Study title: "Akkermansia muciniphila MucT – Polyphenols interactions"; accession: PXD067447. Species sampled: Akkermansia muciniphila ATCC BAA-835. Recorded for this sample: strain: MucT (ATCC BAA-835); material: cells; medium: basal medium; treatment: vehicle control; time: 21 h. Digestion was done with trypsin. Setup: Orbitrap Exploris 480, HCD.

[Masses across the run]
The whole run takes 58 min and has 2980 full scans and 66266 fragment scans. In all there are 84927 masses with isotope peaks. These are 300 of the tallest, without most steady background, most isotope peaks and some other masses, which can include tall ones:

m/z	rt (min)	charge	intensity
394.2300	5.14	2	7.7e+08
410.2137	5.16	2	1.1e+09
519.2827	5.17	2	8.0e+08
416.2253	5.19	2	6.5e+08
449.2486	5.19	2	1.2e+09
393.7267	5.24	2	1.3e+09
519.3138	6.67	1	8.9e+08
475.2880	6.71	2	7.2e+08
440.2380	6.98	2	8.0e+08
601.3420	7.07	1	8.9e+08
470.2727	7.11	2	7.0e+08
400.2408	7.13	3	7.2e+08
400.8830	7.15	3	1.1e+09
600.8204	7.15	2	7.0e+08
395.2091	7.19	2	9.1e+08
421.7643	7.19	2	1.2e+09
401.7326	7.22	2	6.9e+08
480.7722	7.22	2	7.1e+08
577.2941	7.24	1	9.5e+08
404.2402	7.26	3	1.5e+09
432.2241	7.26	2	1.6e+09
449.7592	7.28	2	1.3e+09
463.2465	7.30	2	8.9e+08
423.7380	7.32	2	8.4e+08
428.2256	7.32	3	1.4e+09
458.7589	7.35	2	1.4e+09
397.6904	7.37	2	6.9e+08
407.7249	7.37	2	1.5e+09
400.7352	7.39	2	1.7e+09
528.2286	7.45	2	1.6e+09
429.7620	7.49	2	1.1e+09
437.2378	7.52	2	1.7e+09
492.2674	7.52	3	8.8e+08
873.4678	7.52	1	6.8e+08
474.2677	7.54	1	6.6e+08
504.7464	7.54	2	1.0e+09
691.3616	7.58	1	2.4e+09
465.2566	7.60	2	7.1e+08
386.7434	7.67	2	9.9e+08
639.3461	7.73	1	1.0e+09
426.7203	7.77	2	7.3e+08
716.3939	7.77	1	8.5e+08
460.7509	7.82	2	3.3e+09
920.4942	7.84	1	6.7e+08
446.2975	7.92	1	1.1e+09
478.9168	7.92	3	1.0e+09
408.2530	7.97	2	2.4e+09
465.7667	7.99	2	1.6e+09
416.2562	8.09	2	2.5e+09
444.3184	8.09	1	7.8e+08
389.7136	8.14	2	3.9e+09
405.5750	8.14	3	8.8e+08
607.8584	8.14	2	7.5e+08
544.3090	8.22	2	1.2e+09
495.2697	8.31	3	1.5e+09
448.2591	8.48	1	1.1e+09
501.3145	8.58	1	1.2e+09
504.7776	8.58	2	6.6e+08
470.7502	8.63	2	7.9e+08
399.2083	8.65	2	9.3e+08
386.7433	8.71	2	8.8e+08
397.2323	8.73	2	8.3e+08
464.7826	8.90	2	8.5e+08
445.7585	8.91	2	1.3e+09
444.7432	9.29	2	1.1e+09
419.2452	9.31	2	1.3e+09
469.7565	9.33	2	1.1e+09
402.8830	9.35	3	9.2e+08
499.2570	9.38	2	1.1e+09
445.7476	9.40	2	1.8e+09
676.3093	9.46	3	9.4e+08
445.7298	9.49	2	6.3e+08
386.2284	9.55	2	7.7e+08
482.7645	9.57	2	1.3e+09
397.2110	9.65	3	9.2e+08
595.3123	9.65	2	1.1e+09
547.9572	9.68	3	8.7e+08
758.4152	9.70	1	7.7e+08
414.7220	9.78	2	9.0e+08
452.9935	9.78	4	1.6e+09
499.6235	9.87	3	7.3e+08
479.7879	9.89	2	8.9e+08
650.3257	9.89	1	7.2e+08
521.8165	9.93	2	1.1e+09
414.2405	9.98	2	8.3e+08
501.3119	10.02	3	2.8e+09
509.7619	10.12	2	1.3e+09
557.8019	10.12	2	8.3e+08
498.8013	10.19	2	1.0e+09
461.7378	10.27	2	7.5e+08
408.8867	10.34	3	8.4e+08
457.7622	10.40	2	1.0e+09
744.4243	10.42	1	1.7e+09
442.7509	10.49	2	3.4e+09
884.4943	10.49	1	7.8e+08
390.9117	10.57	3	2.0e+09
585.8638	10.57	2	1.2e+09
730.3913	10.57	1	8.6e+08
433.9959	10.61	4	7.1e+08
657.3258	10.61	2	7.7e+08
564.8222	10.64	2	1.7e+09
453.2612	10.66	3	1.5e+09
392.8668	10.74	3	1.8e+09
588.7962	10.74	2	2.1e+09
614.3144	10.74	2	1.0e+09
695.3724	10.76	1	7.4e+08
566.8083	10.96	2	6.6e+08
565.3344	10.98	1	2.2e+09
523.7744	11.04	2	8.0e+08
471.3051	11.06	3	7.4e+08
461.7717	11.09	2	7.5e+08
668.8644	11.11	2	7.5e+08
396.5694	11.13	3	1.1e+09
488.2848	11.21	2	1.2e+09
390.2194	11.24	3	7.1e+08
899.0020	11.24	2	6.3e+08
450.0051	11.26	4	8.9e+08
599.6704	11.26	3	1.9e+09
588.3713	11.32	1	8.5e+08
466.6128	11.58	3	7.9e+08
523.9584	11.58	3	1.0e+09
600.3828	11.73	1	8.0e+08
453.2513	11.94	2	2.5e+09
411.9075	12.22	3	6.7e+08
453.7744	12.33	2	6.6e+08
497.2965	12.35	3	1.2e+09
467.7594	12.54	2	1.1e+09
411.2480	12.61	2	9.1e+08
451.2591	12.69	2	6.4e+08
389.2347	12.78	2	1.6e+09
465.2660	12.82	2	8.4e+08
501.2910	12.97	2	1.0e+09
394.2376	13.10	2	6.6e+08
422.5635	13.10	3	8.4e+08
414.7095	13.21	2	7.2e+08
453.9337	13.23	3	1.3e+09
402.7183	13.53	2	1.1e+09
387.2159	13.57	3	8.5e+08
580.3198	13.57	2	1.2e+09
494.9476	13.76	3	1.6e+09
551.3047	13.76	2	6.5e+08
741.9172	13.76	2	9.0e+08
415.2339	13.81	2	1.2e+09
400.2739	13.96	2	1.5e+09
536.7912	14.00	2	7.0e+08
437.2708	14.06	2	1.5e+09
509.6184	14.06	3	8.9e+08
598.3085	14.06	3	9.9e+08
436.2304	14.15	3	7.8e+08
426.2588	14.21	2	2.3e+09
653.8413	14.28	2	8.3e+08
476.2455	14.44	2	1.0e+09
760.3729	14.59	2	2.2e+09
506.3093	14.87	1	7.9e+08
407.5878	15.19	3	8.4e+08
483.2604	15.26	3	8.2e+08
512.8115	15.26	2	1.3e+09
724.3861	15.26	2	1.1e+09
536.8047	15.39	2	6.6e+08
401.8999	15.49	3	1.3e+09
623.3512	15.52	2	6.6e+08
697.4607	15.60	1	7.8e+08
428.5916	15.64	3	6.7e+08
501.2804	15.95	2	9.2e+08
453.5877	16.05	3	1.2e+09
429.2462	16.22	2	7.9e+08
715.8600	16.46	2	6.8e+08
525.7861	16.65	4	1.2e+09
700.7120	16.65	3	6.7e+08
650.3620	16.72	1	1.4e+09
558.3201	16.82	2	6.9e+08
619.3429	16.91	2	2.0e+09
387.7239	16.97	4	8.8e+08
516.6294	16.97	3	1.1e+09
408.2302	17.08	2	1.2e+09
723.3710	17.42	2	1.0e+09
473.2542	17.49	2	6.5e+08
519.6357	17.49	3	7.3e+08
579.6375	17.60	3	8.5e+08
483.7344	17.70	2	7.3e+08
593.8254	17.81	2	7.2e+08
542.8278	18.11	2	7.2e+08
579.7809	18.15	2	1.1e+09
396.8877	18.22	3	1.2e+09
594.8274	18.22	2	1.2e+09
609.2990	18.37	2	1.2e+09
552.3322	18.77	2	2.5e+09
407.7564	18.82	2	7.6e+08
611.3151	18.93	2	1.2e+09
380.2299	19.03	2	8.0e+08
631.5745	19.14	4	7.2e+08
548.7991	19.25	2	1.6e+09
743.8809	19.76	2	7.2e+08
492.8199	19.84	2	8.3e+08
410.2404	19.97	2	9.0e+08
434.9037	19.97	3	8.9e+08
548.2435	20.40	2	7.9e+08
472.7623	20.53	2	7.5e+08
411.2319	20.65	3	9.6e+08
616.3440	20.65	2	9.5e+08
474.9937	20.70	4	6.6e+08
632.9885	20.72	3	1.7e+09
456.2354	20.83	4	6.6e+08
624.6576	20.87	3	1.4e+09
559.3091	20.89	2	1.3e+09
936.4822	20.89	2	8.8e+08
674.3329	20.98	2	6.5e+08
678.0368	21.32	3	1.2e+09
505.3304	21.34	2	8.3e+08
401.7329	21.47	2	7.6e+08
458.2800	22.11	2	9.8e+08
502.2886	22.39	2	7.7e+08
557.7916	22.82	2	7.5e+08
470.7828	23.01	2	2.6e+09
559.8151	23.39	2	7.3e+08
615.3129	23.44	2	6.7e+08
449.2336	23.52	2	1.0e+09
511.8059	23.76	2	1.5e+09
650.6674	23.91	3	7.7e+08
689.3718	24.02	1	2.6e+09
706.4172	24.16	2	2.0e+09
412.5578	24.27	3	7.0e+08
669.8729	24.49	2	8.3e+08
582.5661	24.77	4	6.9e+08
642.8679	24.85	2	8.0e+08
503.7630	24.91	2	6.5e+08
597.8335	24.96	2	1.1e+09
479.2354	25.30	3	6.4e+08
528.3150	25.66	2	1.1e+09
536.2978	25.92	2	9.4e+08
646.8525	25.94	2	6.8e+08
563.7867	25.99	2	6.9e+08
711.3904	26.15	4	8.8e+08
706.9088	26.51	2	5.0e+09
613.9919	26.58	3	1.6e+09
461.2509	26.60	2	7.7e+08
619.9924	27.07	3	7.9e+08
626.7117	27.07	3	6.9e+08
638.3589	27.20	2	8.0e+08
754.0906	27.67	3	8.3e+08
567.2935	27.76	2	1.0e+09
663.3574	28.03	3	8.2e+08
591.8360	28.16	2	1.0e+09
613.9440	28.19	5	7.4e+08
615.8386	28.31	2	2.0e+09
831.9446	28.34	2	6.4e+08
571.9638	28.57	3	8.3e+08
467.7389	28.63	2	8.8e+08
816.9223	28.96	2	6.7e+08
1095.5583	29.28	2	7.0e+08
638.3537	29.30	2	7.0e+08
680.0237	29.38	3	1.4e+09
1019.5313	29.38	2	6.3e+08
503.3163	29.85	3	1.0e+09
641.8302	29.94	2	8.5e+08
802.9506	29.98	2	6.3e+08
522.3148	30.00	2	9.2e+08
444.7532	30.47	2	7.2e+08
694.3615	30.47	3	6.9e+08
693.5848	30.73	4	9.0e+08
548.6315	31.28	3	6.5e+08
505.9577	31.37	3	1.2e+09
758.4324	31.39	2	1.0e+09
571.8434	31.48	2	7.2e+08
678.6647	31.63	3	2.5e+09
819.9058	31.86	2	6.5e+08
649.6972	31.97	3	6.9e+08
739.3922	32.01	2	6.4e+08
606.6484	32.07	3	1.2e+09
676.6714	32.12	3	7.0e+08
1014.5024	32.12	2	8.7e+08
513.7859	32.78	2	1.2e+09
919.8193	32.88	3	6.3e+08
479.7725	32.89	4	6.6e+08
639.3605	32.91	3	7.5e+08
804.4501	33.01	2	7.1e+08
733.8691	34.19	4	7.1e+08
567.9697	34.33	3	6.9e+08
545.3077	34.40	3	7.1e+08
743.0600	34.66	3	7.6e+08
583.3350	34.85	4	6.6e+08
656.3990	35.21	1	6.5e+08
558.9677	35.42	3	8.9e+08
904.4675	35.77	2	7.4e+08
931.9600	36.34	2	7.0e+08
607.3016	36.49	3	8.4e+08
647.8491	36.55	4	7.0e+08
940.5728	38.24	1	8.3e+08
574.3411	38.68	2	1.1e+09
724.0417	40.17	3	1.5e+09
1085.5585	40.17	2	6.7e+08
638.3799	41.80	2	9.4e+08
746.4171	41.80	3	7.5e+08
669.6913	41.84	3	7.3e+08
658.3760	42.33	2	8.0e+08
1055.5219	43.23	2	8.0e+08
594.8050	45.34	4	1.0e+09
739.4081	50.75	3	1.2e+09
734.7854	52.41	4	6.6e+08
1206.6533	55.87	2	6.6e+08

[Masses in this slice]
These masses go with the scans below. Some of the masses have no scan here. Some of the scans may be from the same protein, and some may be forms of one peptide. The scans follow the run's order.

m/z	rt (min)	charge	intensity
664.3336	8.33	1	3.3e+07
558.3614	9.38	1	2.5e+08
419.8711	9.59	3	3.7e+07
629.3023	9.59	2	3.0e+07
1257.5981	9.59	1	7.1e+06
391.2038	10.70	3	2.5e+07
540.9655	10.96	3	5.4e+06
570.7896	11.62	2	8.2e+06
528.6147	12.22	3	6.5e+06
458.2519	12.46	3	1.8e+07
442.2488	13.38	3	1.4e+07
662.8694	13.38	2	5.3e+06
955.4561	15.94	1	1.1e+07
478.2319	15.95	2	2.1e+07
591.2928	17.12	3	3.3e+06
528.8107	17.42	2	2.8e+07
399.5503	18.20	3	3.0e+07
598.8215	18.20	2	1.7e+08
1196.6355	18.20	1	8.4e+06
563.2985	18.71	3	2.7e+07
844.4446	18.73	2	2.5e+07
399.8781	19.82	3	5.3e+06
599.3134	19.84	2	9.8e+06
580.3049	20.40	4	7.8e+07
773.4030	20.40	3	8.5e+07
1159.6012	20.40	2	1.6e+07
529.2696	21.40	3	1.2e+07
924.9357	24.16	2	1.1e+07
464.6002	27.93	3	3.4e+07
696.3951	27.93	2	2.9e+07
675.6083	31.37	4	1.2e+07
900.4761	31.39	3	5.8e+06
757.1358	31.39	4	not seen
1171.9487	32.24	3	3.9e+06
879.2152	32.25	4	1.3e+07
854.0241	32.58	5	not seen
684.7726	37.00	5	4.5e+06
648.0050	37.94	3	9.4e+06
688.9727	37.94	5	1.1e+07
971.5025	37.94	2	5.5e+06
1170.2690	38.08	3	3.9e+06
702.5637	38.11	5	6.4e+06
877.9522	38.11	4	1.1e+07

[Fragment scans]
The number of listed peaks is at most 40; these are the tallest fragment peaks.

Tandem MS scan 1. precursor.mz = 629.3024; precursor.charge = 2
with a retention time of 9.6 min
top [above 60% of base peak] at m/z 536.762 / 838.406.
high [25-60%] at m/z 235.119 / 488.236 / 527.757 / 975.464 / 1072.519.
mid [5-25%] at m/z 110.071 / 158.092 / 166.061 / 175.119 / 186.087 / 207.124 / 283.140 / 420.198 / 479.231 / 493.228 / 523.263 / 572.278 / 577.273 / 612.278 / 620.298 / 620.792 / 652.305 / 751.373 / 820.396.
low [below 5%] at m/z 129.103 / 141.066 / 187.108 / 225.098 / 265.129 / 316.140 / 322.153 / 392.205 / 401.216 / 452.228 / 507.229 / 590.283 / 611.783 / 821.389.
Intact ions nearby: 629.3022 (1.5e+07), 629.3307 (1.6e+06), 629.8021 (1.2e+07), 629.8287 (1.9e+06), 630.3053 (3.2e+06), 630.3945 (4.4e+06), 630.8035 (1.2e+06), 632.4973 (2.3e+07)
Potential peptides:
  NAPHSVEAYNR	99%
Protein: Redoxin domain protein (Amuc_0378, B2UNA5)
Assignments:
mz,ion
110.071,imm H
158.092,a2
175.119,y1
186.087,b2
187.108,SV internal
207.124,PH-CO internal
225.098,HS internal
235.119,PH internal
265.129,b3-H2O
283.140,b3
322.153,PHS internal
392.205,a4
420.198,b4
452.228,y3
479.231,y8-H2O^2+
488.236,y8^2+
507.229,b5
523.263,y4
527.757,y9-H2O^2+
536.762,y9^2+
572.278,y10^2+
620.298,precursor-H2O^2+
620.792,precursor-NH3^2+
652.305,y5
751.373,y6
820.396,y7-H2O
838.406,y7
975.464,y8
1072.519,y9

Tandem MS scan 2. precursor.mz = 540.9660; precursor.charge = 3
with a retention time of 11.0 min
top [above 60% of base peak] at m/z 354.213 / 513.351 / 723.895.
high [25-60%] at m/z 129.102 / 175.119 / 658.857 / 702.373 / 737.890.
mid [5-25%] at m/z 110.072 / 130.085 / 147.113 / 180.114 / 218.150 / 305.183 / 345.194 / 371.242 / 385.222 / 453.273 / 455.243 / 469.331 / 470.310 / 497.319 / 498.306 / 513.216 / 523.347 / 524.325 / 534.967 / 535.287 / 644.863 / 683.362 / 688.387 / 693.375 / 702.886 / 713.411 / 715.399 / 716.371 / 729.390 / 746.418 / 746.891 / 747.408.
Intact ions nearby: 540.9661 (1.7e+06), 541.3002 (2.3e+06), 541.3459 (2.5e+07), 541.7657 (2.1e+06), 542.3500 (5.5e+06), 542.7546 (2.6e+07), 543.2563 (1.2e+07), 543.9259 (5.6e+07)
Potential peptides:
  RVELPPGRPNAESAK	99%
Protein: 4-hydroxythreonine-4-phosphate dehydrogenase (Amuc_1477, B2UL26)
Assignments:
mz,ion
129.102,y1-H2O
130.085,y1-NH3
147.113,y1
218.150,y2
305.183,y3
385.222,b3
453.273,b8^2+
470.310,a4
498.306,b4
534.967,precursor-H2O^3+
535.287,precursor-NH3^3+
658.857,b12^2+
683.362,y13^2+
693.375,b13-H2O^2+
702.373,b13^2+
716.371,y7
723.895,y14-H2O^2+
729.390,b14-NH3^2+
737.890,b14^2+

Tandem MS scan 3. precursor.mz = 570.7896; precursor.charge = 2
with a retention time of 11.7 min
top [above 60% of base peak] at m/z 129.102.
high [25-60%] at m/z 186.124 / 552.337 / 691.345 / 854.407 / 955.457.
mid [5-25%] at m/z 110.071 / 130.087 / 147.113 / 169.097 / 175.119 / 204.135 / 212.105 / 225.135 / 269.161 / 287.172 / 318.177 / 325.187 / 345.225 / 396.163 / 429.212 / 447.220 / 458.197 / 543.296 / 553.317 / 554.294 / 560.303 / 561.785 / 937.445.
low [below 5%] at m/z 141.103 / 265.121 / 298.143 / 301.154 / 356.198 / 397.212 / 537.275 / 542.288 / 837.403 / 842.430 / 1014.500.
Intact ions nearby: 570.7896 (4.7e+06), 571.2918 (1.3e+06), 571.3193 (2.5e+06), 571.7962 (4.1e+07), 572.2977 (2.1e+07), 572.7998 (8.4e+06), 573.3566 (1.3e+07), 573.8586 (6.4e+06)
Potential peptides:
  GKTYMLENGK	99%
Protein: Redoxin domain protein (Amuc_0378, B2UNA5)
Assignments:
mz,ion
129.102,y1-H2O
130.087,y1-NH3
147.113,y1
169.097,b2-NH3
186.124,b2
204.135,y2
265.121,TY internal
269.161,b3-H2O
287.172,b3
301.154,y3-NH3
318.177,y3
429.212,y4-H2O
447.220,y4
560.303,y5
561.785,precursor-H2O^2+
691.345,y6
854.407,y7
937.445,b8
955.457,y8

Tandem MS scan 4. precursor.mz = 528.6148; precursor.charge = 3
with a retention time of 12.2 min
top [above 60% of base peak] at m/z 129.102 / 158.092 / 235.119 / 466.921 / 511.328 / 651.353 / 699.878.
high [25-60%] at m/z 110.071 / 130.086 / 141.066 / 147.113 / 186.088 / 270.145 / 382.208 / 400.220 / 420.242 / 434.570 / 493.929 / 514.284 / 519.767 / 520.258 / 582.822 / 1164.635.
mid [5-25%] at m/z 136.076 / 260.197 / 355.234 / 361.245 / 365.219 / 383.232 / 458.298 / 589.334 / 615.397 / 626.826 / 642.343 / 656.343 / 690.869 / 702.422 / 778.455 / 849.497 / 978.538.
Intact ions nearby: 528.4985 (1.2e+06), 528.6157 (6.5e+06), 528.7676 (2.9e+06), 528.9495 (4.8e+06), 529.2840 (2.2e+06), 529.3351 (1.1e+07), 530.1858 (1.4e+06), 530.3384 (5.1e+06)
Relative to scan 1, the neutral mass is about 326.23 Da heavier. Shared peaks include scan 1's b2. Moved by the same mass, divided by the ion's charge: that scan's y3 to 778.455 (y6 here), y4 to 849.497 (y7 here), y5 to 978.538 (y8 here), y7 to 1164.635 (y10 here), y8^2+ to 651.353 (y11^2+ here).
Potential peptides:
  NAPHSVEAYNRVVK	99%
Protein: Redoxin domain protein (Amuc_0378, B2UNA5)
Assignments:
mz,ion
110.071,imm H
129.102,y1-H2O
130.086,y1-NH3
136.076,imm Y
147.113,y1
158.092,a2
186.088,b2
235.119,PH internal
434.570,y11^3+
466.921,y12^3+
582.822,y10^2+
615.397,y5
642.343,y11-H2O^2+
651.353,y11^2+
690.869,y12-H2O^2+
699.878,y12^2+
778.455,y6
849.497,y7
978.538,y8
1164.635,y10

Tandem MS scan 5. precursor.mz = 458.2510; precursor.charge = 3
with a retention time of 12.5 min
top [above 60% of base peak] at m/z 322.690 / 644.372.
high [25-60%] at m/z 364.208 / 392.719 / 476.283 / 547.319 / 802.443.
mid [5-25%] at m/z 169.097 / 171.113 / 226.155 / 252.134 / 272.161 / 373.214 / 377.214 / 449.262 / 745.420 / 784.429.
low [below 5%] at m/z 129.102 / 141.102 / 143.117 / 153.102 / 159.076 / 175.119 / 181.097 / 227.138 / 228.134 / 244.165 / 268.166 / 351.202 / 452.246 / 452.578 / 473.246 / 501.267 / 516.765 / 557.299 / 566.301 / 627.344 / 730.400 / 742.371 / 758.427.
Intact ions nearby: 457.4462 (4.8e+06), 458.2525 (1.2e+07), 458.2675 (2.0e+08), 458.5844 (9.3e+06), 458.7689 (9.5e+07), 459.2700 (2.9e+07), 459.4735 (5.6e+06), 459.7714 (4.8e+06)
Potential peptides: none found
A peptide near this m/z would explain some peaks: IGTPAVTTR (2+, m/z 458.27): b2 171.113, y1 175.119, b3 272.161, y3 377.214, y4 476.283, y5 547.319, y6 644.372, y7 745.420, y8 802.443

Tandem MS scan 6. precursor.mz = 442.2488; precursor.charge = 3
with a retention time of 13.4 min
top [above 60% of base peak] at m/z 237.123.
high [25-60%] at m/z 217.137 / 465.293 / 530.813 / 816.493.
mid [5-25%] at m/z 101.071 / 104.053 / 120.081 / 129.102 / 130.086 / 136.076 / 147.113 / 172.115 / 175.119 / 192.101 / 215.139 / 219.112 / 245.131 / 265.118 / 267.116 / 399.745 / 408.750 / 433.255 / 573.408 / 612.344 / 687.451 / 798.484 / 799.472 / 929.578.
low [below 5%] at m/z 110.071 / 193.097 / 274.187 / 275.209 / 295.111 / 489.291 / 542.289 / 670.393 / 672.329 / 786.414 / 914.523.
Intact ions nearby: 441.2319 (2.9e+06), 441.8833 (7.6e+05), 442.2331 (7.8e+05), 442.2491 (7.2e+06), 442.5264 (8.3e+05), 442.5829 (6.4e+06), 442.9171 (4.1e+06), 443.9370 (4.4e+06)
Potential peptides:
  TYMLENGKLKK	99%
Protein: Redoxin domain protein (Amuc_0378, B2UNA5)
Assignments:
mz,ion
104.053,imm M
129.102,y1-H2O
130.086,y1-NH3
136.076,imm Y
147.113,y1
217.137,ML-CO internal
237.123,a2
245.131,ML internal
265.118,b2
267.116,YM-CO internal
275.209,y2
295.111,YM internal
399.745,y7-H2O^2+
408.750,y7^2+
465.293,y8^2+
530.813,y9^2+
573.408,y5
612.344,y10^2+
687.451,y6
798.484,y7-H2O
799.472,y7-NH3
816.493,y7
929.578,y8

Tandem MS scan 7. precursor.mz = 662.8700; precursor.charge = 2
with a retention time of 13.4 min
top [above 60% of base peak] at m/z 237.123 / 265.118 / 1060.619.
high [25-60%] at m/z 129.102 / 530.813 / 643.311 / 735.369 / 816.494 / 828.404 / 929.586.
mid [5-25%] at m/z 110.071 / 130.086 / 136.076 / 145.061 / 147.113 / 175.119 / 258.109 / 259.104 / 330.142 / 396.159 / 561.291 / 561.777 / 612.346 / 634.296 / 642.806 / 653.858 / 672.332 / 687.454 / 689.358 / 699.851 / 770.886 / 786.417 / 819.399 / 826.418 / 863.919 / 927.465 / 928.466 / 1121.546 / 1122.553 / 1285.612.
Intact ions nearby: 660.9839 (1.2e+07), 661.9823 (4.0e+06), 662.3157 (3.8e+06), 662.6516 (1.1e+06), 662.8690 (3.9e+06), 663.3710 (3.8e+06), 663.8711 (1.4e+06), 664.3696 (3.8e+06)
The same neutral mass as scan 6, in a different charge state and at about the same time. Recurring here: scan 6's b2, y1, y6, y7, y8, y9^2+ and y10^2+.
Potential peptides:
  TYMLENGKLKK	99%
Protein: Redoxin domain protein (Amuc_0378, B2UNA5)
Assignments:
mz,ion
129.102,y1-H2O
130.086,y1-NH3
136.076,imm Y
147.113,y1
237.123,a2
265.118,b2
396.159,b3
530.813,y9^2+
612.346,y10^2+
653.858,precursor-H2O^2+
687.454,y6
816.494,y7
929.586,y8
1060.619,y9

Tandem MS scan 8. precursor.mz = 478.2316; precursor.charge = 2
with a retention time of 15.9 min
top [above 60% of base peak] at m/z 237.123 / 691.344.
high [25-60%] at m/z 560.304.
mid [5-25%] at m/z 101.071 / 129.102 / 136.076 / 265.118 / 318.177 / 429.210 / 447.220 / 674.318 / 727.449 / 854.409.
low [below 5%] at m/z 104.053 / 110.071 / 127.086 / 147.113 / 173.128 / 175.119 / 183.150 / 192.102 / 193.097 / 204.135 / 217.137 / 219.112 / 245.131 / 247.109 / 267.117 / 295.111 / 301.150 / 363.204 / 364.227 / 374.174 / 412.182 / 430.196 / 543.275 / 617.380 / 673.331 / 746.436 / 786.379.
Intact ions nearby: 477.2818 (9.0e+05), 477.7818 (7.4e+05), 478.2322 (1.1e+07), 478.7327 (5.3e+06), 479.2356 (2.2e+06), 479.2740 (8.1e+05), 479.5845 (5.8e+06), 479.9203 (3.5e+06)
Against scan 3, the neutral mass is about 185.12 Da lighter. Shared peaks include that scan's y1, y2, y3, y4, y5, y6 and y7.
Potential peptides:
  TYMLENGK	99%
Protein: Redoxin domain protein (Amuc_0378, B2UNA5)
Assignments:
mz,ion
104.053,imm M
129.102,y1-H2O
136.076,imm Y
147.113,y1
204.135,y2
217.137,ML-CO internal
237.123,a2
245.131,ML internal
247.109,b2-H2O
265.118,b2
267.117,YM-CO internal
295.111,YM internal
301.150,y3-NH3
318.177,y3
374.174,MLE internal
429.210,y4-H2O
430.196,y4-NH3
447.220,y4
543.275,y5-NH3
560.304,y5
673.331,y6-H2O
674.318,y6-NH3
691.344,y6
854.409,y7

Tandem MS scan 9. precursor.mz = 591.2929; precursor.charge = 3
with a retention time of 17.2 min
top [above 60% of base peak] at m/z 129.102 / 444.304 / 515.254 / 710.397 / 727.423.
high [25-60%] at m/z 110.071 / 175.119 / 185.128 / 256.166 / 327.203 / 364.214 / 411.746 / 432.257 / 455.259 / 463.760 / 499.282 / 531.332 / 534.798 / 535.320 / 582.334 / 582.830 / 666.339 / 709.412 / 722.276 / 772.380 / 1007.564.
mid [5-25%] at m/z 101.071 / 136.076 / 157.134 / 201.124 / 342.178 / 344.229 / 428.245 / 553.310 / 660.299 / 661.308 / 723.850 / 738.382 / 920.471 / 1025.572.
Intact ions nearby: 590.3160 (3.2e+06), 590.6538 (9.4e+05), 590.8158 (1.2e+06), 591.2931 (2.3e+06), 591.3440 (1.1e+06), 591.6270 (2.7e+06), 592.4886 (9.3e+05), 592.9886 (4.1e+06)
Potential peptides:
  LDPDHEQDYKVGLSR	99%
Protein: Periplasmic solute binding protein (Amuc_0053, B2ULB0)
Assignments:
mz,ion
101.071,imm Q
110.071,imm H
136.076,imm Y
175.119,y1
201.124,a2
411.746,y7^2+
432.257,y4
515.254,y13^3+
666.339,y11^2+
722.276,PDHEQD internal
723.850,y12^2+
772.380,y13^2+

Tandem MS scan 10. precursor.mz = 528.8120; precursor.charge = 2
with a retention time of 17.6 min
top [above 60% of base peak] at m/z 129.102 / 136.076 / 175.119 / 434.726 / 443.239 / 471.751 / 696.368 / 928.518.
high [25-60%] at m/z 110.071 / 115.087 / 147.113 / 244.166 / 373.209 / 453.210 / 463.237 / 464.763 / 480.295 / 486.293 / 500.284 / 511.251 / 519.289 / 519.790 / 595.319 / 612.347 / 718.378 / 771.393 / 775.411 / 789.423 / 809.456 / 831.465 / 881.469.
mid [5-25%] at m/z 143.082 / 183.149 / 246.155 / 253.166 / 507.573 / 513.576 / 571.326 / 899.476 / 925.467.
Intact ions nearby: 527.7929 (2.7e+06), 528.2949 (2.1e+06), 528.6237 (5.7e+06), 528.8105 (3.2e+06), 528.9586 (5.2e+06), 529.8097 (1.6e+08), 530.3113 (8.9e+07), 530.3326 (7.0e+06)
Potential peptides:
  KPITMPLEK	99%
Protein: Redoxin domain protein (Amuc_0378, B2UNA5)
Assignments:
mz,ion
129.102,y1-H2O
147.113,y1
464.763,y8^2+
486.293,y4
571.326,b5
718.378,y6
831.465,y7
928.518,y8
Probable second peptide in the scan: AAGKNIGYLTDVHPK (3+, m/z 528.62): b2 143.082, y2 244.166, y4 480.295, y5 595.319, b7 612.347, y6 696.368, b8 775.411, y7 809.456

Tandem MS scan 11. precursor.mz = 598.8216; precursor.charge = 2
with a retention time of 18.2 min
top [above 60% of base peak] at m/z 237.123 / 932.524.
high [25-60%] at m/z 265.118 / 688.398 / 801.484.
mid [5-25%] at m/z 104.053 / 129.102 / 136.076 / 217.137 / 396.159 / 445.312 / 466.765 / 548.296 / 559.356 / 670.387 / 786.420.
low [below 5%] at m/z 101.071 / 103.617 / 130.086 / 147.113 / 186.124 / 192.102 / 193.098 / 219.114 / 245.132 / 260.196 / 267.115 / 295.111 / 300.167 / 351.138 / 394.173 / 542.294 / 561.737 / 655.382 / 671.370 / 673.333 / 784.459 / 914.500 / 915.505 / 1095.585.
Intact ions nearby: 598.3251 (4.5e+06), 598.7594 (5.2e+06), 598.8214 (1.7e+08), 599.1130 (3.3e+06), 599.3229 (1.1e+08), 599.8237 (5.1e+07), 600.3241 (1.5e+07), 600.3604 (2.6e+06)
Against scan 6, the neutral mass is about 128.10 Da lighter. Recurring here: that scan's b2 and y1. Moved by the same mass, divided by the ion's charge: that scan's y5 to 445.312 (y4 here), y6 to 559.356 (y5 here), y7 to 688.398 (y6 here), y8 to 801.484 (y7 here), y9^2+ to 466.765 (y8^2+ here).
Potential peptides:
  TYMLENGKLK	99%
Protein: Redoxin domain protein (Amuc_0378, B2UNA5)
Assignments:
mz,ion
104.053,imm M
129.102,y1-H2O
130.086,y1-NH3
136.076,imm Y
147.113,y1
186.124,GK internal
217.137,ML-CO internal
237.123,a2
245.132,ML internal
260.196,y2
265.118,b2
267.115,YM-CO internal
295.111,YM internal
300.167,NGK internal
396.159,b3
445.312,y4
466.765,y8^2+
548.296,y9^2+
559.356,y5
670.387,y6-H2O
671.370,y6-NH3
688.398,y6
784.459,y7-NH3
801.484,y7
932.524,y8
1095.585,y9

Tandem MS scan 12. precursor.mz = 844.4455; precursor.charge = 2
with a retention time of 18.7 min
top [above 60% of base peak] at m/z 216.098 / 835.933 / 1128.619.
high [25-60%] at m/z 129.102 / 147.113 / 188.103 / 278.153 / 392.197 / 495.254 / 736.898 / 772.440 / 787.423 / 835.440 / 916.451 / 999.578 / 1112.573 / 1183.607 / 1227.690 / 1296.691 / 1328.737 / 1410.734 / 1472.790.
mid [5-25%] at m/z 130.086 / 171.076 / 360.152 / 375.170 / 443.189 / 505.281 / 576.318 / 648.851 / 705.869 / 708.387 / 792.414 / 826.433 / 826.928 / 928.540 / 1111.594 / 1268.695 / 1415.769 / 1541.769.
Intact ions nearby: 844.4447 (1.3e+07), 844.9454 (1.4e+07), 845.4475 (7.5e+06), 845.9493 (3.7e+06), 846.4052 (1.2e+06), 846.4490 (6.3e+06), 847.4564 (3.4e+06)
Potential peptides:
  NTGSTVEARPVALNMK	99%
Protein: Redoxin domain protein (Amuc_0378, B2UNA5)
Assignments:
mz,ion
129.102,y1-H2O
130.086,y1-NH3
147.113,y1
188.103,a2
216.098,b2
278.153,y2
360.152,b4
375.170,y3-NH3
392.197,y3
443.189,b5-H2O
505.281,y4
576.318,y5
648.851,b13^2+
705.869,b14^2+
708.387,y13^2+
736.898,y14^2+
772.440,y7
787.423,y15^2+
835.440,precursor-H2O^2+
835.933,precursor-NH3^2+
916.451,b9
928.540,y8
999.578,y9
1111.594,y10-NH3
1112.573,b11
1128.619,y10
1183.607,b12
1227.690,y11
1268.695,a13
1296.691,b13
1328.737,y12
1410.734,b14
1415.769,y13
1472.790,y14
1541.769,b15

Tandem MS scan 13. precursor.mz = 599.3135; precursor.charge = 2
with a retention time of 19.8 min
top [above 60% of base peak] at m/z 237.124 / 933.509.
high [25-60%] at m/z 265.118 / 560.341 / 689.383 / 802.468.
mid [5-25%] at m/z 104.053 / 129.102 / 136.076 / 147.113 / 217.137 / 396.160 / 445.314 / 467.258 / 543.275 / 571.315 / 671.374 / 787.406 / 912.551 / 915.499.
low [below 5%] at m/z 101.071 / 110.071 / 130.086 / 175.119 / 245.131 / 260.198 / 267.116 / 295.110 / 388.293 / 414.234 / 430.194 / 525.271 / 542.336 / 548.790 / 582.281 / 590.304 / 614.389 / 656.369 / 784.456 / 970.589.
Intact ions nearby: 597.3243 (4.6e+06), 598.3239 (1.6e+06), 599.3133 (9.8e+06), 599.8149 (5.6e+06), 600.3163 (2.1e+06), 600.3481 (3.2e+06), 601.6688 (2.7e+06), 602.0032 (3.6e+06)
Against scan 11, the neutral mass is about 0.98 Da heavier. Shared peaks include scan 11's b2, b3, y1, y2 and y4. Shifted by that mass, divided by the ion's charge: scan 11's y5 to 560.341, y6 to 689.383, y7 to 802.468, y8 to 933.509, y8^2+ to 467.258.
Potential peptides:
  TYMLEN[Deamidated]GKLK	99%
Protein: Redoxin domain protein (Amuc_0378, B2UNA5)
Assignments:
mz,ion
104.053,imm M
129.102,y1-H2O
130.086,y1-NH3
136.076,imm Y
147.113,y1
217.137,ML-CO internal
237.124,a2
245.131,ML internal
260.198,y2
265.118,b2
267.116,YM-CO internal
295.110,YM internal
388.293,y3
396.160,b3
414.234,N[Deamidated]GKL internal
430.194,EN[Deamidated]GK internal
445.314,y4
467.258,y8^2+
548.790,y9^2+
560.341,y5
590.304,precursor-H2O^2+
671.374,y6-H2O
689.383,y6
784.456,y7-H2O
802.468,y7
915.499,y8-H2O
933.509,y8

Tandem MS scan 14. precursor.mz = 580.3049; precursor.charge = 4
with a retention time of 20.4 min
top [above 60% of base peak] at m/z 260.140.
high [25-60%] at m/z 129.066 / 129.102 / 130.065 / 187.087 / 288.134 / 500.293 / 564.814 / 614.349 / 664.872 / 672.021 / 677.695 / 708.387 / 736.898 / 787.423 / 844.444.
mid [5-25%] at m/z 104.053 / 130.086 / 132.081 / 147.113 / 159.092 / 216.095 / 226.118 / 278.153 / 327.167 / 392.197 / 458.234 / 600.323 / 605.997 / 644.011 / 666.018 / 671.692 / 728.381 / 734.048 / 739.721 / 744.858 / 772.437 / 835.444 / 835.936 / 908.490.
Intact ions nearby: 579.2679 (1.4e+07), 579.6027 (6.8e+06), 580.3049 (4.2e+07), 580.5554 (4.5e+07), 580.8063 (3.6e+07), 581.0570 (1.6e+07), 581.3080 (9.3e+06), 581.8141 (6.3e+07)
Relative to scan 12, the neutral mass is about 630.31 Da heavier. Recurring here: scan 12's y1, y2, y3, y7, y13^2+, y14^2+ and y15^2+.
Potential peptides:
  TWTNKNTGSTVEARPVALNMK	99%
Protein: Redoxin domain protein (Amuc_0378, B2UNA5)
Assignments:
mz,ion
104.053,imm M
129.102,y1-H2O
130.086,y1-NH3
147.113,y1
159.092,imm W
260.140,a2
278.153,y2
288.134,b2
392.197,y3
458.234,TNKN internal
500.293,y9^2+
564.814,y10^2+
605.997,y17^3+
614.349,y11^2+
644.011,y18^3+
664.872,y12^2+
677.695,y19^3+
708.387,y13^2+
728.381,y14-NH3^2+
736.898,y14^2+
739.721,y20^3+
772.437,y7
787.423,y15^2+
835.444,y16-H2O^2+
835.936,y16-NH3^2+
844.444,y16^2+
908.490,y17^2+

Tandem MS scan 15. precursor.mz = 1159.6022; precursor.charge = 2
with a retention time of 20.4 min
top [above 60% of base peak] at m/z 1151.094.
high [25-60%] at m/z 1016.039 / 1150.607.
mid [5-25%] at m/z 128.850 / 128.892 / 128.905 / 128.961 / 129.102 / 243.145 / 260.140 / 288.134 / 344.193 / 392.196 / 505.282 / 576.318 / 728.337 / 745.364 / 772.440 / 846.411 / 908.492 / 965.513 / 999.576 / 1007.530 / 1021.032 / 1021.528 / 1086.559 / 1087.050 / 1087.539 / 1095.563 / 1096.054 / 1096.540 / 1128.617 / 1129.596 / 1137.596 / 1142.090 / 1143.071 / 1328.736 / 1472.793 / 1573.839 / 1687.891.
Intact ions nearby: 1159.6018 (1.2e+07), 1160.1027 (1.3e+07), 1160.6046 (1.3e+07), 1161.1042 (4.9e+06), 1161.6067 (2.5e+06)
The same neutral mass as scan 14, at another charge and at about the same time. Recurring here: scan 14's b2, y3, y7 and y17^2+.
Potential peptides:
  TWTNKNTGSTVEARPVALNMK	99%
Protein: Redoxin domain protein (Amuc_0378, B2UNA5)
Assignments:
mz,ion
129.102,y1-H2O
243.145,NK internal
260.140,a2
288.134,b2
344.193,TNK internal
392.196,y3
505.282,y4
576.318,y5
728.337,b6-NH3
745.364,b6
772.440,y7
846.411,b7
908.492,y17^2+
965.513,y18^2+
999.576,y9
1007.530,y19-NH3^2+
1016.039,y19^2+
1021.032,b19^2+
1021.528,b19^2+ isotope
1128.617,y10
1151.094,precursor-NH3^2+
1328.736,y12
1472.793,y14
1573.839,y15
1687.891,y16

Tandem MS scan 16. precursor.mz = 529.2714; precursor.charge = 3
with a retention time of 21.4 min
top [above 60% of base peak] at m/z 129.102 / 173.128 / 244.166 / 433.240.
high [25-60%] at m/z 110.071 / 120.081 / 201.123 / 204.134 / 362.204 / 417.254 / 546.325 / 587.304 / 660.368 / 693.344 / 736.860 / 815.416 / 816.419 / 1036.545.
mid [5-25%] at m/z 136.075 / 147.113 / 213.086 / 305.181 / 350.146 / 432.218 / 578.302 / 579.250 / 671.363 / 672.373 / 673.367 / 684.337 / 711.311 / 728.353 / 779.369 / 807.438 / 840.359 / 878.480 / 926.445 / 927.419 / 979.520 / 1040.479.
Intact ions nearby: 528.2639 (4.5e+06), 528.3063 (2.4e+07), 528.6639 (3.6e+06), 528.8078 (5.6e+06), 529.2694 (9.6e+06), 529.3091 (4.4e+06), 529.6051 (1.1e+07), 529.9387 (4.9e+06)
Potential peptides:
  LSPDHGTAFNLAGTGK	99%
Protein: 4-hydroxythreonine-4-phosphate dehydrogenase (Amuc_1477, B2UL26)
Assignments:
mz,ion
110.071,imm H
120.081,imm F
129.102,y1-H2O
147.113,y1
173.128,a2
201.123,b2
204.134,y2
213.086,PD internal
305.181,y3
350.146,PDH internal
362.204,y4
433.240,y5
546.325,y6
578.302,y12-H2O^2+
579.250,PDHGTA internal
587.304,y12^2+
660.368,y7
684.337,y14-H2O^2+
693.344,y14^2+
728.353,y15-NH3^2+
736.860,y15^2+
779.369,b8
807.438,y8
878.480,y9
926.445,b9
979.520,y10
1036.545,y11
1040.479,b10

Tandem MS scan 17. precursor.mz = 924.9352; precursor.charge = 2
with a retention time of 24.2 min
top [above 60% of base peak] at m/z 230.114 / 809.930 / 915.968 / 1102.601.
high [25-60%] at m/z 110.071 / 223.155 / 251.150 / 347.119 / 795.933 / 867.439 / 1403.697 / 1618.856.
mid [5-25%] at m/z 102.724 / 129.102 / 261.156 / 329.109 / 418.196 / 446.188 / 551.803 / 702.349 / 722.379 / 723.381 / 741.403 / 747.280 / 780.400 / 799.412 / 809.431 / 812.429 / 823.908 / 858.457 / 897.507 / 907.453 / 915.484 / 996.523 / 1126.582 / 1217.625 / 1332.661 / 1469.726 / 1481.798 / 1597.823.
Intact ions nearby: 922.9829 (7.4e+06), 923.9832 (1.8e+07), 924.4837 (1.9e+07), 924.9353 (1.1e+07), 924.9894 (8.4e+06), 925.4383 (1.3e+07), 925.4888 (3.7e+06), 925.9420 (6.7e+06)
Potential peptides:
  DSSGVADDPSLRTWTNK	90%
Protein: Redoxin domain protein (Amuc_0378, B2UNA5)
Assignments:
mz,ion
129.102,y1-H2O
261.156,y2
329.109,b4-H2O
347.119,b4
418.196,a5
446.188,b5
551.803,y9^2+
702.349,y12^2+
741.403,PSLRTW internal
747.280,b8
780.400,y14^2+
823.908,y15^2+
1102.601,y9
1217.625,y10
1332.661,y11
1403.697,y12

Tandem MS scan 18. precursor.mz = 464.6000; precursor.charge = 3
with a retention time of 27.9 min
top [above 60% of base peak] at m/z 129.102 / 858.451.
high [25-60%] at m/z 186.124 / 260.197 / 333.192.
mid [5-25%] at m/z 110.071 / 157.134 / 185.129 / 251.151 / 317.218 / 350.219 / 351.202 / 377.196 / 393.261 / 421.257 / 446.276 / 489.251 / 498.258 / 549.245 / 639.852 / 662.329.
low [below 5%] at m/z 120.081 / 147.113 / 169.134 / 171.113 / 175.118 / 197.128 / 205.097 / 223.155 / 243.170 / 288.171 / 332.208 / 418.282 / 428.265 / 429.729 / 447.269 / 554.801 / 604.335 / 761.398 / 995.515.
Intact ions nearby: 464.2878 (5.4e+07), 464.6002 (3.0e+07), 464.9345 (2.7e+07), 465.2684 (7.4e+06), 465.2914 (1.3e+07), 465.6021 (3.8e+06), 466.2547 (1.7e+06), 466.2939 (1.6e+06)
Potential peptides:
  IAVLHPVLGDMAR	99%
Protein: Periplasmic solute binding protein (Amuc_0053, B2ULB0)
Assignments:
mz,ion
110.071,imm H
157.134,a2
175.118,y1
185.129,b2
350.219,VLH internal
377.196,y3
421.257,AVLH internal
429.729,y8^2+
447.269,VLHP internal
489.251,y9-H2O^2+
498.258,y9^2+
549.245,y5
554.801,y10^2+
604.335,y11^2+
639.852,y12^2+
662.329,y6
761.398,y7
858.451,y8
995.515,y9

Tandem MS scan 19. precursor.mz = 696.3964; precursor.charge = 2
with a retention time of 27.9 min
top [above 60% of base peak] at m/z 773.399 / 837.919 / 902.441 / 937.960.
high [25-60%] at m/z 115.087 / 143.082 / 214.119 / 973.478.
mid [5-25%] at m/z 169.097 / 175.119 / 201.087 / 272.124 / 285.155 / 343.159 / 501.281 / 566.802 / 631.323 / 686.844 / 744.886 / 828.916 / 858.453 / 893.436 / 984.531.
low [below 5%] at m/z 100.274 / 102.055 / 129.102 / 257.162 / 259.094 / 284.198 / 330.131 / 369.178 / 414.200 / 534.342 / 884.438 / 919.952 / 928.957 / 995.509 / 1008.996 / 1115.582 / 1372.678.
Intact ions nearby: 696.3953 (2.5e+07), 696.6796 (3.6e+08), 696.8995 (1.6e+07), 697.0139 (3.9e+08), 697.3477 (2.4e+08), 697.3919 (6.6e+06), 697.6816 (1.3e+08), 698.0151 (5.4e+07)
Same neutral mass as scan 18, at another charge and at about the same time. Shared peaks include scan 18's y1, y8 and y9.
Potential peptides:
  IAVLHPVLGDMAR	90%
Protein: Periplasmic solute binding protein (Amuc_0053, B2ULB0)
Assignments:
mz,ion
175.119,y1
284.198,b3
534.342,b5
858.453,y8
995.509,y9

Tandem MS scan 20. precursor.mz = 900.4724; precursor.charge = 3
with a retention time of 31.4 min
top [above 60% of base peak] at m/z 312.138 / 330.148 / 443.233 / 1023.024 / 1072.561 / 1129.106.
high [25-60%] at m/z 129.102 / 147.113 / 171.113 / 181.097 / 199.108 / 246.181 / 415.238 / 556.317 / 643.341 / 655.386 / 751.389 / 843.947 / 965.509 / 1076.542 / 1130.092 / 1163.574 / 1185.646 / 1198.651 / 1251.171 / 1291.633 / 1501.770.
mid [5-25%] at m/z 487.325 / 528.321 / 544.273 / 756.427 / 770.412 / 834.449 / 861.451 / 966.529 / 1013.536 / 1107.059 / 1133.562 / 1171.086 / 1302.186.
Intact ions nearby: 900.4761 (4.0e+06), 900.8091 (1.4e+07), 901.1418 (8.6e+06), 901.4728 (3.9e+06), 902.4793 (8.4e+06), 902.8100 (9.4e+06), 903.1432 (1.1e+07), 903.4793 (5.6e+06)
Potential peptides:
  PTMILVDKDGKPIQSSQNMEQLVK	99%
Protein: Redoxin domain protein (Amuc_0378, B2UNA5)
Assignments:
mz,ion
129.102,y1-H2O
147.113,y1
171.113,a2
181.097,b2-H2O
199.108,b2
246.181,y2
312.138,b3-H2O
330.148,b3
415.238,a4
443.233,b4
487.325,y4
528.321,a5
556.317,b5
655.386,b6
751.389,y13^2+
770.412,b7
834.449,y22^3+
843.947,y15^2+
861.451,y7
965.509,y17^2+
1013.536,b9
1023.024,y18^2+
1072.561,y19^2+
1076.542,y9
1107.059,b20^2+
1129.106,y20^2+
1163.574,y10
1171.086,b21^2+
1185.646,y21^2+
1198.651,b11
1251.171,y22^2+
1291.633,y11
1501.770,y13

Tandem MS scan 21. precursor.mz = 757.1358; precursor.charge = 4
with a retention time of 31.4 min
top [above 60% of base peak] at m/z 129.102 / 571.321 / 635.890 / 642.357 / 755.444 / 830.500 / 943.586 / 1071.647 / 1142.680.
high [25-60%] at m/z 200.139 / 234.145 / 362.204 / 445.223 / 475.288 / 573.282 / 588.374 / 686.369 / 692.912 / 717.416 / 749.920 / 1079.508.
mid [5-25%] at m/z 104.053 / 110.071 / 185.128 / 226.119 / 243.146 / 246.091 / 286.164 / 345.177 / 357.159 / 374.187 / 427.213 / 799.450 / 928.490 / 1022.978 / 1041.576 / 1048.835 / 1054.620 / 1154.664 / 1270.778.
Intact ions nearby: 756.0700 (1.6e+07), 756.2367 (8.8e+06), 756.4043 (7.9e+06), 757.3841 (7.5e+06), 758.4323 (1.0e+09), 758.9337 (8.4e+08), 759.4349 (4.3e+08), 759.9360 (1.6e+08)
Potential peptides:
  IALAALNPHAGEHGAFGDEDGNIIAPAVER	60%
Protein: 4-hydroxythreonine-4-phosphate dehydrogenase (Amuc_1477, B2UL26), if the peptide is right
Assignments:
mz,ion
110.071,imm H
185.128,b2
286.164,y5^2+
571.321,y5
642.357,y6
755.444,y7
1079.508,b22^2+

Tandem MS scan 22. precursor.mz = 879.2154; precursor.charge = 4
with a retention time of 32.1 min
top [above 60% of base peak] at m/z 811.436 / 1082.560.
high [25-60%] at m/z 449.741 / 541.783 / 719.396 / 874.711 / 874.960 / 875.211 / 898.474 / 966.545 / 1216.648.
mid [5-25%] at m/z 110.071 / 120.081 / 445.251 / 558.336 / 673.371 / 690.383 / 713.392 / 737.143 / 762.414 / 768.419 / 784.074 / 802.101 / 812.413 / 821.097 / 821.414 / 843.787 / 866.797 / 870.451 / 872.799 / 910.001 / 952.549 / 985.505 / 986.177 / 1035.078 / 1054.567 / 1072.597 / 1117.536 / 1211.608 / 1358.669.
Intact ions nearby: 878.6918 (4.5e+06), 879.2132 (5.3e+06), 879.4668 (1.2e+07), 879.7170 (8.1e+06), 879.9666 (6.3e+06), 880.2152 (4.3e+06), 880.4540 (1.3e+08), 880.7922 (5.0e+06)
Potential peptides:
  AIGGSRVQVADLLRPNGNLHSFEPSPQDIAAAGR	90%
Protein: Periplasmic solute binding protein (Amuc_0053, B2ULB0)
Assignments:
mz,ion
110.071,imm H
120.081,imm F
445.251,y5
449.741,y9^2+
541.783,y11^2+
558.336,y6
673.371,y7
690.383,b20^3+
719.396,b21^3+
768.419,b22^3+
811.436,b23^3+
843.787,b24^3+
872.799,b25^3+
874.711,precursor-H2O^4+
874.960,precursor-NH3^4+
875.211,precursor-NH3^4+ isotope
898.474,y9
910.001,b18^2+
966.545,b19^2+
985.505,y10
986.177,b28^3+
1035.078,b20^2+
1054.567,b11
1082.560,y11
1211.608,y12
1216.648,b23^2+
1358.669,y13

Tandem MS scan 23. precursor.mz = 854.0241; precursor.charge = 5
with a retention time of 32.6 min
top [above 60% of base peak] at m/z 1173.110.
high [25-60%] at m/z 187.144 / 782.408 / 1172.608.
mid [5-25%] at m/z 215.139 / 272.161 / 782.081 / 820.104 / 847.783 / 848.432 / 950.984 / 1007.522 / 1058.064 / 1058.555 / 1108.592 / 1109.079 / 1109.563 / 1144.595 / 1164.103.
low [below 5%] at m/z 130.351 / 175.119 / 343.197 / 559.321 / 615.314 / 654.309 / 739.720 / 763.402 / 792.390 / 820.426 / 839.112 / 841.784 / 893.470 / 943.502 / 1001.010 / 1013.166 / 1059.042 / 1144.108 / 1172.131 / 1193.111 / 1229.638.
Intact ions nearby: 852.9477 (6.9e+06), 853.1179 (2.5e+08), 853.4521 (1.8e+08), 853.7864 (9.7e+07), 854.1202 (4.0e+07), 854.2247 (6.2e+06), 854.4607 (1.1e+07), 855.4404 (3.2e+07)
Potential peptides:
  LSDEDRAWLEEHKEVIGKPIAEWSSMPSGPVAEEMKGK	60%
Protein: Redoxin domain protein (Amuc_0378, B2UNA5), if the peptide is right
Assignments:
mz,ion
615.314,y12^2+
792.390,y7
1013.166,b26^3+
1229.638,y12

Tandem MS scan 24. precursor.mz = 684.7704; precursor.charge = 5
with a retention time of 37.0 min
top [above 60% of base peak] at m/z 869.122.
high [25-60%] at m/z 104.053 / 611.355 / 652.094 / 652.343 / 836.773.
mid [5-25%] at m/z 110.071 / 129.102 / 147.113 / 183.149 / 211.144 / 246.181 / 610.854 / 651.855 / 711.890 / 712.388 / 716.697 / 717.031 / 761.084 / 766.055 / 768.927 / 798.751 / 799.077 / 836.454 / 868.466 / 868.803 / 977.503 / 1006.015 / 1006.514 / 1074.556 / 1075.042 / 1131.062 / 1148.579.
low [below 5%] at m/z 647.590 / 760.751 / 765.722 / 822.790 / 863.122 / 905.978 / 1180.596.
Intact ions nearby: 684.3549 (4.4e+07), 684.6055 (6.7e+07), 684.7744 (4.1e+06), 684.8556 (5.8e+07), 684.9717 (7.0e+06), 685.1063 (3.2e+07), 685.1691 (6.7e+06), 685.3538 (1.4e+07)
Potential peptides: unknown

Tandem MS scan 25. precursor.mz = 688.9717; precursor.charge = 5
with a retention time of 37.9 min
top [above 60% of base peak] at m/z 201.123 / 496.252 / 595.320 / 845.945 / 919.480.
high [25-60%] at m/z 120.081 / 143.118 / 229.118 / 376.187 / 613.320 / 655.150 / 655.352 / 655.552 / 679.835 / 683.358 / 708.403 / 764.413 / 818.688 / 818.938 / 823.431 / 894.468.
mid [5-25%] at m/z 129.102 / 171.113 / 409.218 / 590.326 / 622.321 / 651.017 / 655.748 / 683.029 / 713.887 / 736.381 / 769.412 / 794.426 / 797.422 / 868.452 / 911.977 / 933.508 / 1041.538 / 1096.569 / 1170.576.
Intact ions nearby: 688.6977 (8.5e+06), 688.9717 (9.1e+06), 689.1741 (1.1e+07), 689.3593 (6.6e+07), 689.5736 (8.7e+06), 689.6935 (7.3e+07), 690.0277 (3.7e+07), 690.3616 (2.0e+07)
Potential peptides:
  GIPTMILVDKDGKPIQSSQNMEQLVKAIGSSR	60%
Protein: Redoxin domain protein (Amuc_0378, B2UNA5), if the peptide is right
Assignments:
mz,ion
143.118,a2
171.113,b2
590.326,y6
595.320,b6-H2O
708.403,b7-H2O
Probable second peptide in the scan: DLFYTKKEFADLVSYAR (3+, m/z 689.36): b2 229.118, b3 376.187, y3 409.218, y4 496.252, y7 823.431, y8 894.468, y9 1041.538, y10 1170.576

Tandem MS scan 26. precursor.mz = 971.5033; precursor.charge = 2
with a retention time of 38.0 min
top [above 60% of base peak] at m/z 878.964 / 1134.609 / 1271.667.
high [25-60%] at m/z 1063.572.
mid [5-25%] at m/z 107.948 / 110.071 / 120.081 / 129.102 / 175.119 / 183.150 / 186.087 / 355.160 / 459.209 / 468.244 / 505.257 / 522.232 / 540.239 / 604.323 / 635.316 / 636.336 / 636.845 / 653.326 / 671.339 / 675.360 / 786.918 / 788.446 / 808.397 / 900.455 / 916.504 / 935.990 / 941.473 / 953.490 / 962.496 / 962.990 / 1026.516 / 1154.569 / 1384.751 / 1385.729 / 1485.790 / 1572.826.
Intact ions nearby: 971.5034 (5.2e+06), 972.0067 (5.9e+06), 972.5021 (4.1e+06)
Potential peptides:
  ANPSSTIHAFQLAVQMAR	99%
Protein: 4-hydroxythreonine-4-phosphate dehydrogenase (Amuc_1477, B2UL26)
Assignments:
mz,ion
110.071,imm H
120.081,imm F
175.119,y1
186.087,b2
505.257,y4
540.239,b6-H2O
604.323,y5
636.336,y11^2+
653.326,b7-H2O
671.339,b7
675.360,y6
786.918,y14^2+
788.446,y7
808.397,b8
878.964,y16^2+
916.504,y8
935.990,y17^2+
962.496,precursor-H2O^2+
962.990,precursor-NH3^2+
1063.572,y9
1134.609,y10
1154.569,b11
1271.667,y11
1384.751,y12
1485.790,y13
1572.826,y14

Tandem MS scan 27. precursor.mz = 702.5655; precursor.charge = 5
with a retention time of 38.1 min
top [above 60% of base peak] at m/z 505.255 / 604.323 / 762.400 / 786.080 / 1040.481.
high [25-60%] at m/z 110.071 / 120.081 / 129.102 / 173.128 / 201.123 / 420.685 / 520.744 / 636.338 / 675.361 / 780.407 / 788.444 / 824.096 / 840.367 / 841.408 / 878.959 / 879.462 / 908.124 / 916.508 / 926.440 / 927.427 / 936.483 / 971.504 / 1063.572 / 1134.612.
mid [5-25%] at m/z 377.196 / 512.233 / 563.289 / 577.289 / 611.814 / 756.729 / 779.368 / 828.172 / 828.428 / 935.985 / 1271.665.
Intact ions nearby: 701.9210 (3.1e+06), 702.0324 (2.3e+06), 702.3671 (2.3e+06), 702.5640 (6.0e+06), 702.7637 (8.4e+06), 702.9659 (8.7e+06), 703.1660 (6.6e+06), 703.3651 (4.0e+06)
Relative to scan 26, this peptide measures about 1566.80 Da heavier. Recurring here: that scan's y7, y8, y9, y10, y11, y11^2+, y16^2+ and y17^2+.
Potential peptides:
  LSPDHGTAFNLAGTGKANPSSTIHAFQLAVQMAR	99%
Protein: 4-hydroxythreonine-4-phosphate dehydrogenase (Amuc_1477, B2UL26)
Assignments:
mz,ion
110.071,imm H
120.081,imm F
173.128,a2
201.123,b2
377.196,y3
505.255,y4
512.233,b10-NH3^2+
520.744,b10^2+
577.289,b11^2+
604.323,y5
636.338,y11^2+
675.361,y6
762.400,y22^3+
779.368,b8
786.080,y23^3+
788.444,y7
878.959,y16^2+
879.462,y16^2+ isotope
916.508,y8
926.440,b9
935.985,y17^2+
936.483,y17^2+ isotope
971.504,y18^2+
1040.481,b10
1063.572,y9
1134.612,y10
1271.665,y11

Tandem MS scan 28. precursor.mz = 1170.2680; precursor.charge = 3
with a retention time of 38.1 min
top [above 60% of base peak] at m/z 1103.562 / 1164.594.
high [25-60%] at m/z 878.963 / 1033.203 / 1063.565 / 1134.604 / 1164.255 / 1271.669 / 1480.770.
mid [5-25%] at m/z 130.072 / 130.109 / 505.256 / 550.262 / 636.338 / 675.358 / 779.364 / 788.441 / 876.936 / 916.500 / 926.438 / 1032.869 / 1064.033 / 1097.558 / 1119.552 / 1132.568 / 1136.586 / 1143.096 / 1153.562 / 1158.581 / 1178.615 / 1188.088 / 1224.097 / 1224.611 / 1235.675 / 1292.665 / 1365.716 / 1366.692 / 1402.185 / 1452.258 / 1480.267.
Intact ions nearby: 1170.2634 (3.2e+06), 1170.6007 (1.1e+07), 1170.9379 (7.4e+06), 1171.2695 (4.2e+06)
The same neutral mass as scan 27, at another charge and at about the same time. Recurring here: scan 27's y6, y7, y8, y9, y10, y11, y11^2+ and y16^2+.
Potential peptides:
  LSPDHGTAFNLAGTGKANPSSTIHAFQLAVQMAR	90%
Protein: 4-hydroxythreonine-4-phosphate dehydrogenase (Amuc_1477, B2UL26)
Assignments:
mz,ion
505.256,y4
550.262,b5
636.338,y11^2+
675.358,y6
779.364,b8
788.441,y7
876.936,b18^2+
878.963,y16^2+
916.500,y8
926.438,b9
1063.565,y9
1103.562,y32^3+
1119.552,b23^2+
1132.568,y33^3+
1134.604,y10
1143.096,y22^2+
1153.562,b11
1164.255,precursor-H2O^3+
1164.594,precursor-NH3^3+
1178.615,y23^2+
1188.088,b24^2+
1224.611,b12
1271.669,y11
1365.716,y26^2+
1480.267,y29^2+
1480.770,y29^2+ isotope

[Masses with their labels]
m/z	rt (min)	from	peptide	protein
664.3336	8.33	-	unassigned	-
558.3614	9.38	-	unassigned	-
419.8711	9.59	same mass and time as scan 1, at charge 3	NAPHSVEAYNR	Redoxin domain protein (B2UNA5)
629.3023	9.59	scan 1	NAPHSVEAYNR	Redoxin domain protein (B2UNA5)
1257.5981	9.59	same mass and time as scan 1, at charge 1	NAPHSVEAYNR	Redoxin domain protein (B2UNA5)
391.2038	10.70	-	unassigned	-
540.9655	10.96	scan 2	RVELPPGRPNAESAK	4-hydroxythreonine-4-phosphate dehydrogenase (B2UL26)
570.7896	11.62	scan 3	GKTYMLENGK	Redoxin domain protein (B2UNA5)
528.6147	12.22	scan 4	NAPHSVEAYNRVVK	Redoxin domain protein (B2UNA5)
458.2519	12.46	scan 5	unassigned	-
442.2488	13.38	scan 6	TYMLENGKLKK	Redoxin domain protein (B2UNA5)
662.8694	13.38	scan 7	TYMLENGKLKK	Redoxin domain protein (B2UNA5)
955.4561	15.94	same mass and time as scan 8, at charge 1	TYMLENGK	Redoxin domain protein (B2UNA5)
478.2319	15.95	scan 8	TYMLENGK	Redoxin domain protein (B2UNA5)
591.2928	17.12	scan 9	LDPDHEQDYKVGLSR	Periplasmic solute binding protein (B2ULB0)
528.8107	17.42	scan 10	KPITMPLEK	Redoxin domain protein (B2UNA5)
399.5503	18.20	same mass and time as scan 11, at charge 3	TYMLENGKLK	Redoxin domain protein (B2UNA5)
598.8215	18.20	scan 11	TYMLENGKLK	Redoxin domain protein (B2UNA5)
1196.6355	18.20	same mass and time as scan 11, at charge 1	TYMLENGKLK	Redoxin domain protein (B2UNA5)
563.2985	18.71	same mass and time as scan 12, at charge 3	NTGSTVEARPVALNMK	Redoxin domain protein (B2UNA5)
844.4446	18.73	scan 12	NTGSTVEARPVALNMK	Redoxin domain protein (B2UNA5)
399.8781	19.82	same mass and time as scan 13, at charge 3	TYMLEN[Deamidated]GKLK	Redoxin domain protein (B2UNA5)
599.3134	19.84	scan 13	TYMLEN[Deamidated]GKLK	Redoxin domain protein (B2UNA5)
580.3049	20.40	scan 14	TWTNKNTGSTVEARPVALNMK	Redoxin domain protein (B2UNA5)
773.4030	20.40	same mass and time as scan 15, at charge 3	TWTNKNTGSTVEARPVALNMK	Redoxin domain protein (B2UNA5)
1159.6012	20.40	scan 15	TWTNKNTGSTVEARPVALNMK	Redoxin domain protein (B2UNA5)
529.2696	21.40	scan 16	LSPDHGTAFNLAGTGK	4-hydroxythreonine-4-phosphate dehydrogenase (B2UL26)
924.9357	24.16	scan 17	DSSGVADDPSLRTWTNK	Redoxin domain protein (B2UNA5)
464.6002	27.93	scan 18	IAVLHPVLGDMAR	Periplasmic solute binding protein (B2ULB0)
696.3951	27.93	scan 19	IAVLHPVLGDMAR	Periplasmic solute binding protein (B2ULB0)
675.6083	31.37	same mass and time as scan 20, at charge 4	PTMILVDKDGKPIQSSQNMEQLVK	Redoxin domain protein (B2UNA5)
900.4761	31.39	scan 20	PTMILVDKDGKPIQSSQNMEQLVK	Redoxin domain protein (B2UNA5)
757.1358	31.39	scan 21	IALAALNPHAGEHGAFGDEDGNIIAPAVER (uncertain)	4-hydroxythreonine-4-phosphate dehydrogenase (B2UL26), if the peptide is right
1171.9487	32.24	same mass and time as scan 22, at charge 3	AIGGSRVQVADLLRPNGNLHSFEPSPQDIAAAGR	Periplasmic solute binding protein (B2ULB0)
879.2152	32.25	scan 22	AIGGSRVQVADLLRPNGNLHSFEPSPQDIAAAGR	Periplasmic solute binding protein (B2ULB0)
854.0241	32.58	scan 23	LSDEDRAWLEEHKEVIGKPIAEWSSMPSGPVAEEMKGK (uncertain)	Redoxin domain protein (B2UNA5), if the peptide is right
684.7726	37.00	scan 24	unassigned	-
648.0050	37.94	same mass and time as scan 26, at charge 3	ANPSSTIHAFQLAVQMAR	4-hydroxythreonine-4-phosphate dehydrogenase (B2UL26)
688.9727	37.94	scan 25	GIPTMILVDKDGKPIQSSQNMEQLVKAIGSSR (uncertain)	Redoxin domain protein (B2UNA5), if the peptide is right
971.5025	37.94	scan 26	ANPSSTIHAFQLAVQMAR	4-hydroxythreonine-4-phosphate dehydrogenase (B2UL26)
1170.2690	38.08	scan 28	LSPDHGTAFNLAGTGKANPSSTIHAFQLAVQMAR	4-hydroxythreonine-4-phosphate dehydrogenase (B2UL26)
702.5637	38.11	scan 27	LSPDHGTAFNLAGTGKANPSSTIHAFQLAVQMAR	4-hydroxythreonine-4-phosphate dehydrogenase (B2UL26)
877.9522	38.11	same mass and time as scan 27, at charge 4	LSPDHGTAFNLAGTGKANPSSTIHAFQLAVQMAR	4-hydroxythreonine-4-phosphate dehydrogenase (B2UL26)

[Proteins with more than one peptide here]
- Scans 1, 3, 4, 6, 7, 8, 10, 11, 12, 13, 14, 15, 17 and 20: 11 peptides of Redoxin domain protein (Amuc_0378, B2UNA5). These scans cover residues 10-42, 52-60, 97-109, 134-147 and 198-221 of its 230 residues. Scans 23 and 25 may belong here too.
- Scans 2, 16, 26, 27 and 28: 4 peptides of 4-hydroxythreonine-4-phosphate dehydrogenase (Amuc_1477, B2UL26). These scans cover residues 41-55 and 254-287 of its 289 residues. Scan 21 may belong here too.
- Scans 9, 18, 19 and 22: 3 peptides of Periplasmic solute binding protein (Amuc_0053, B2ULB0). These scans cover residues 32-78 and 164-178 of its 313 residues.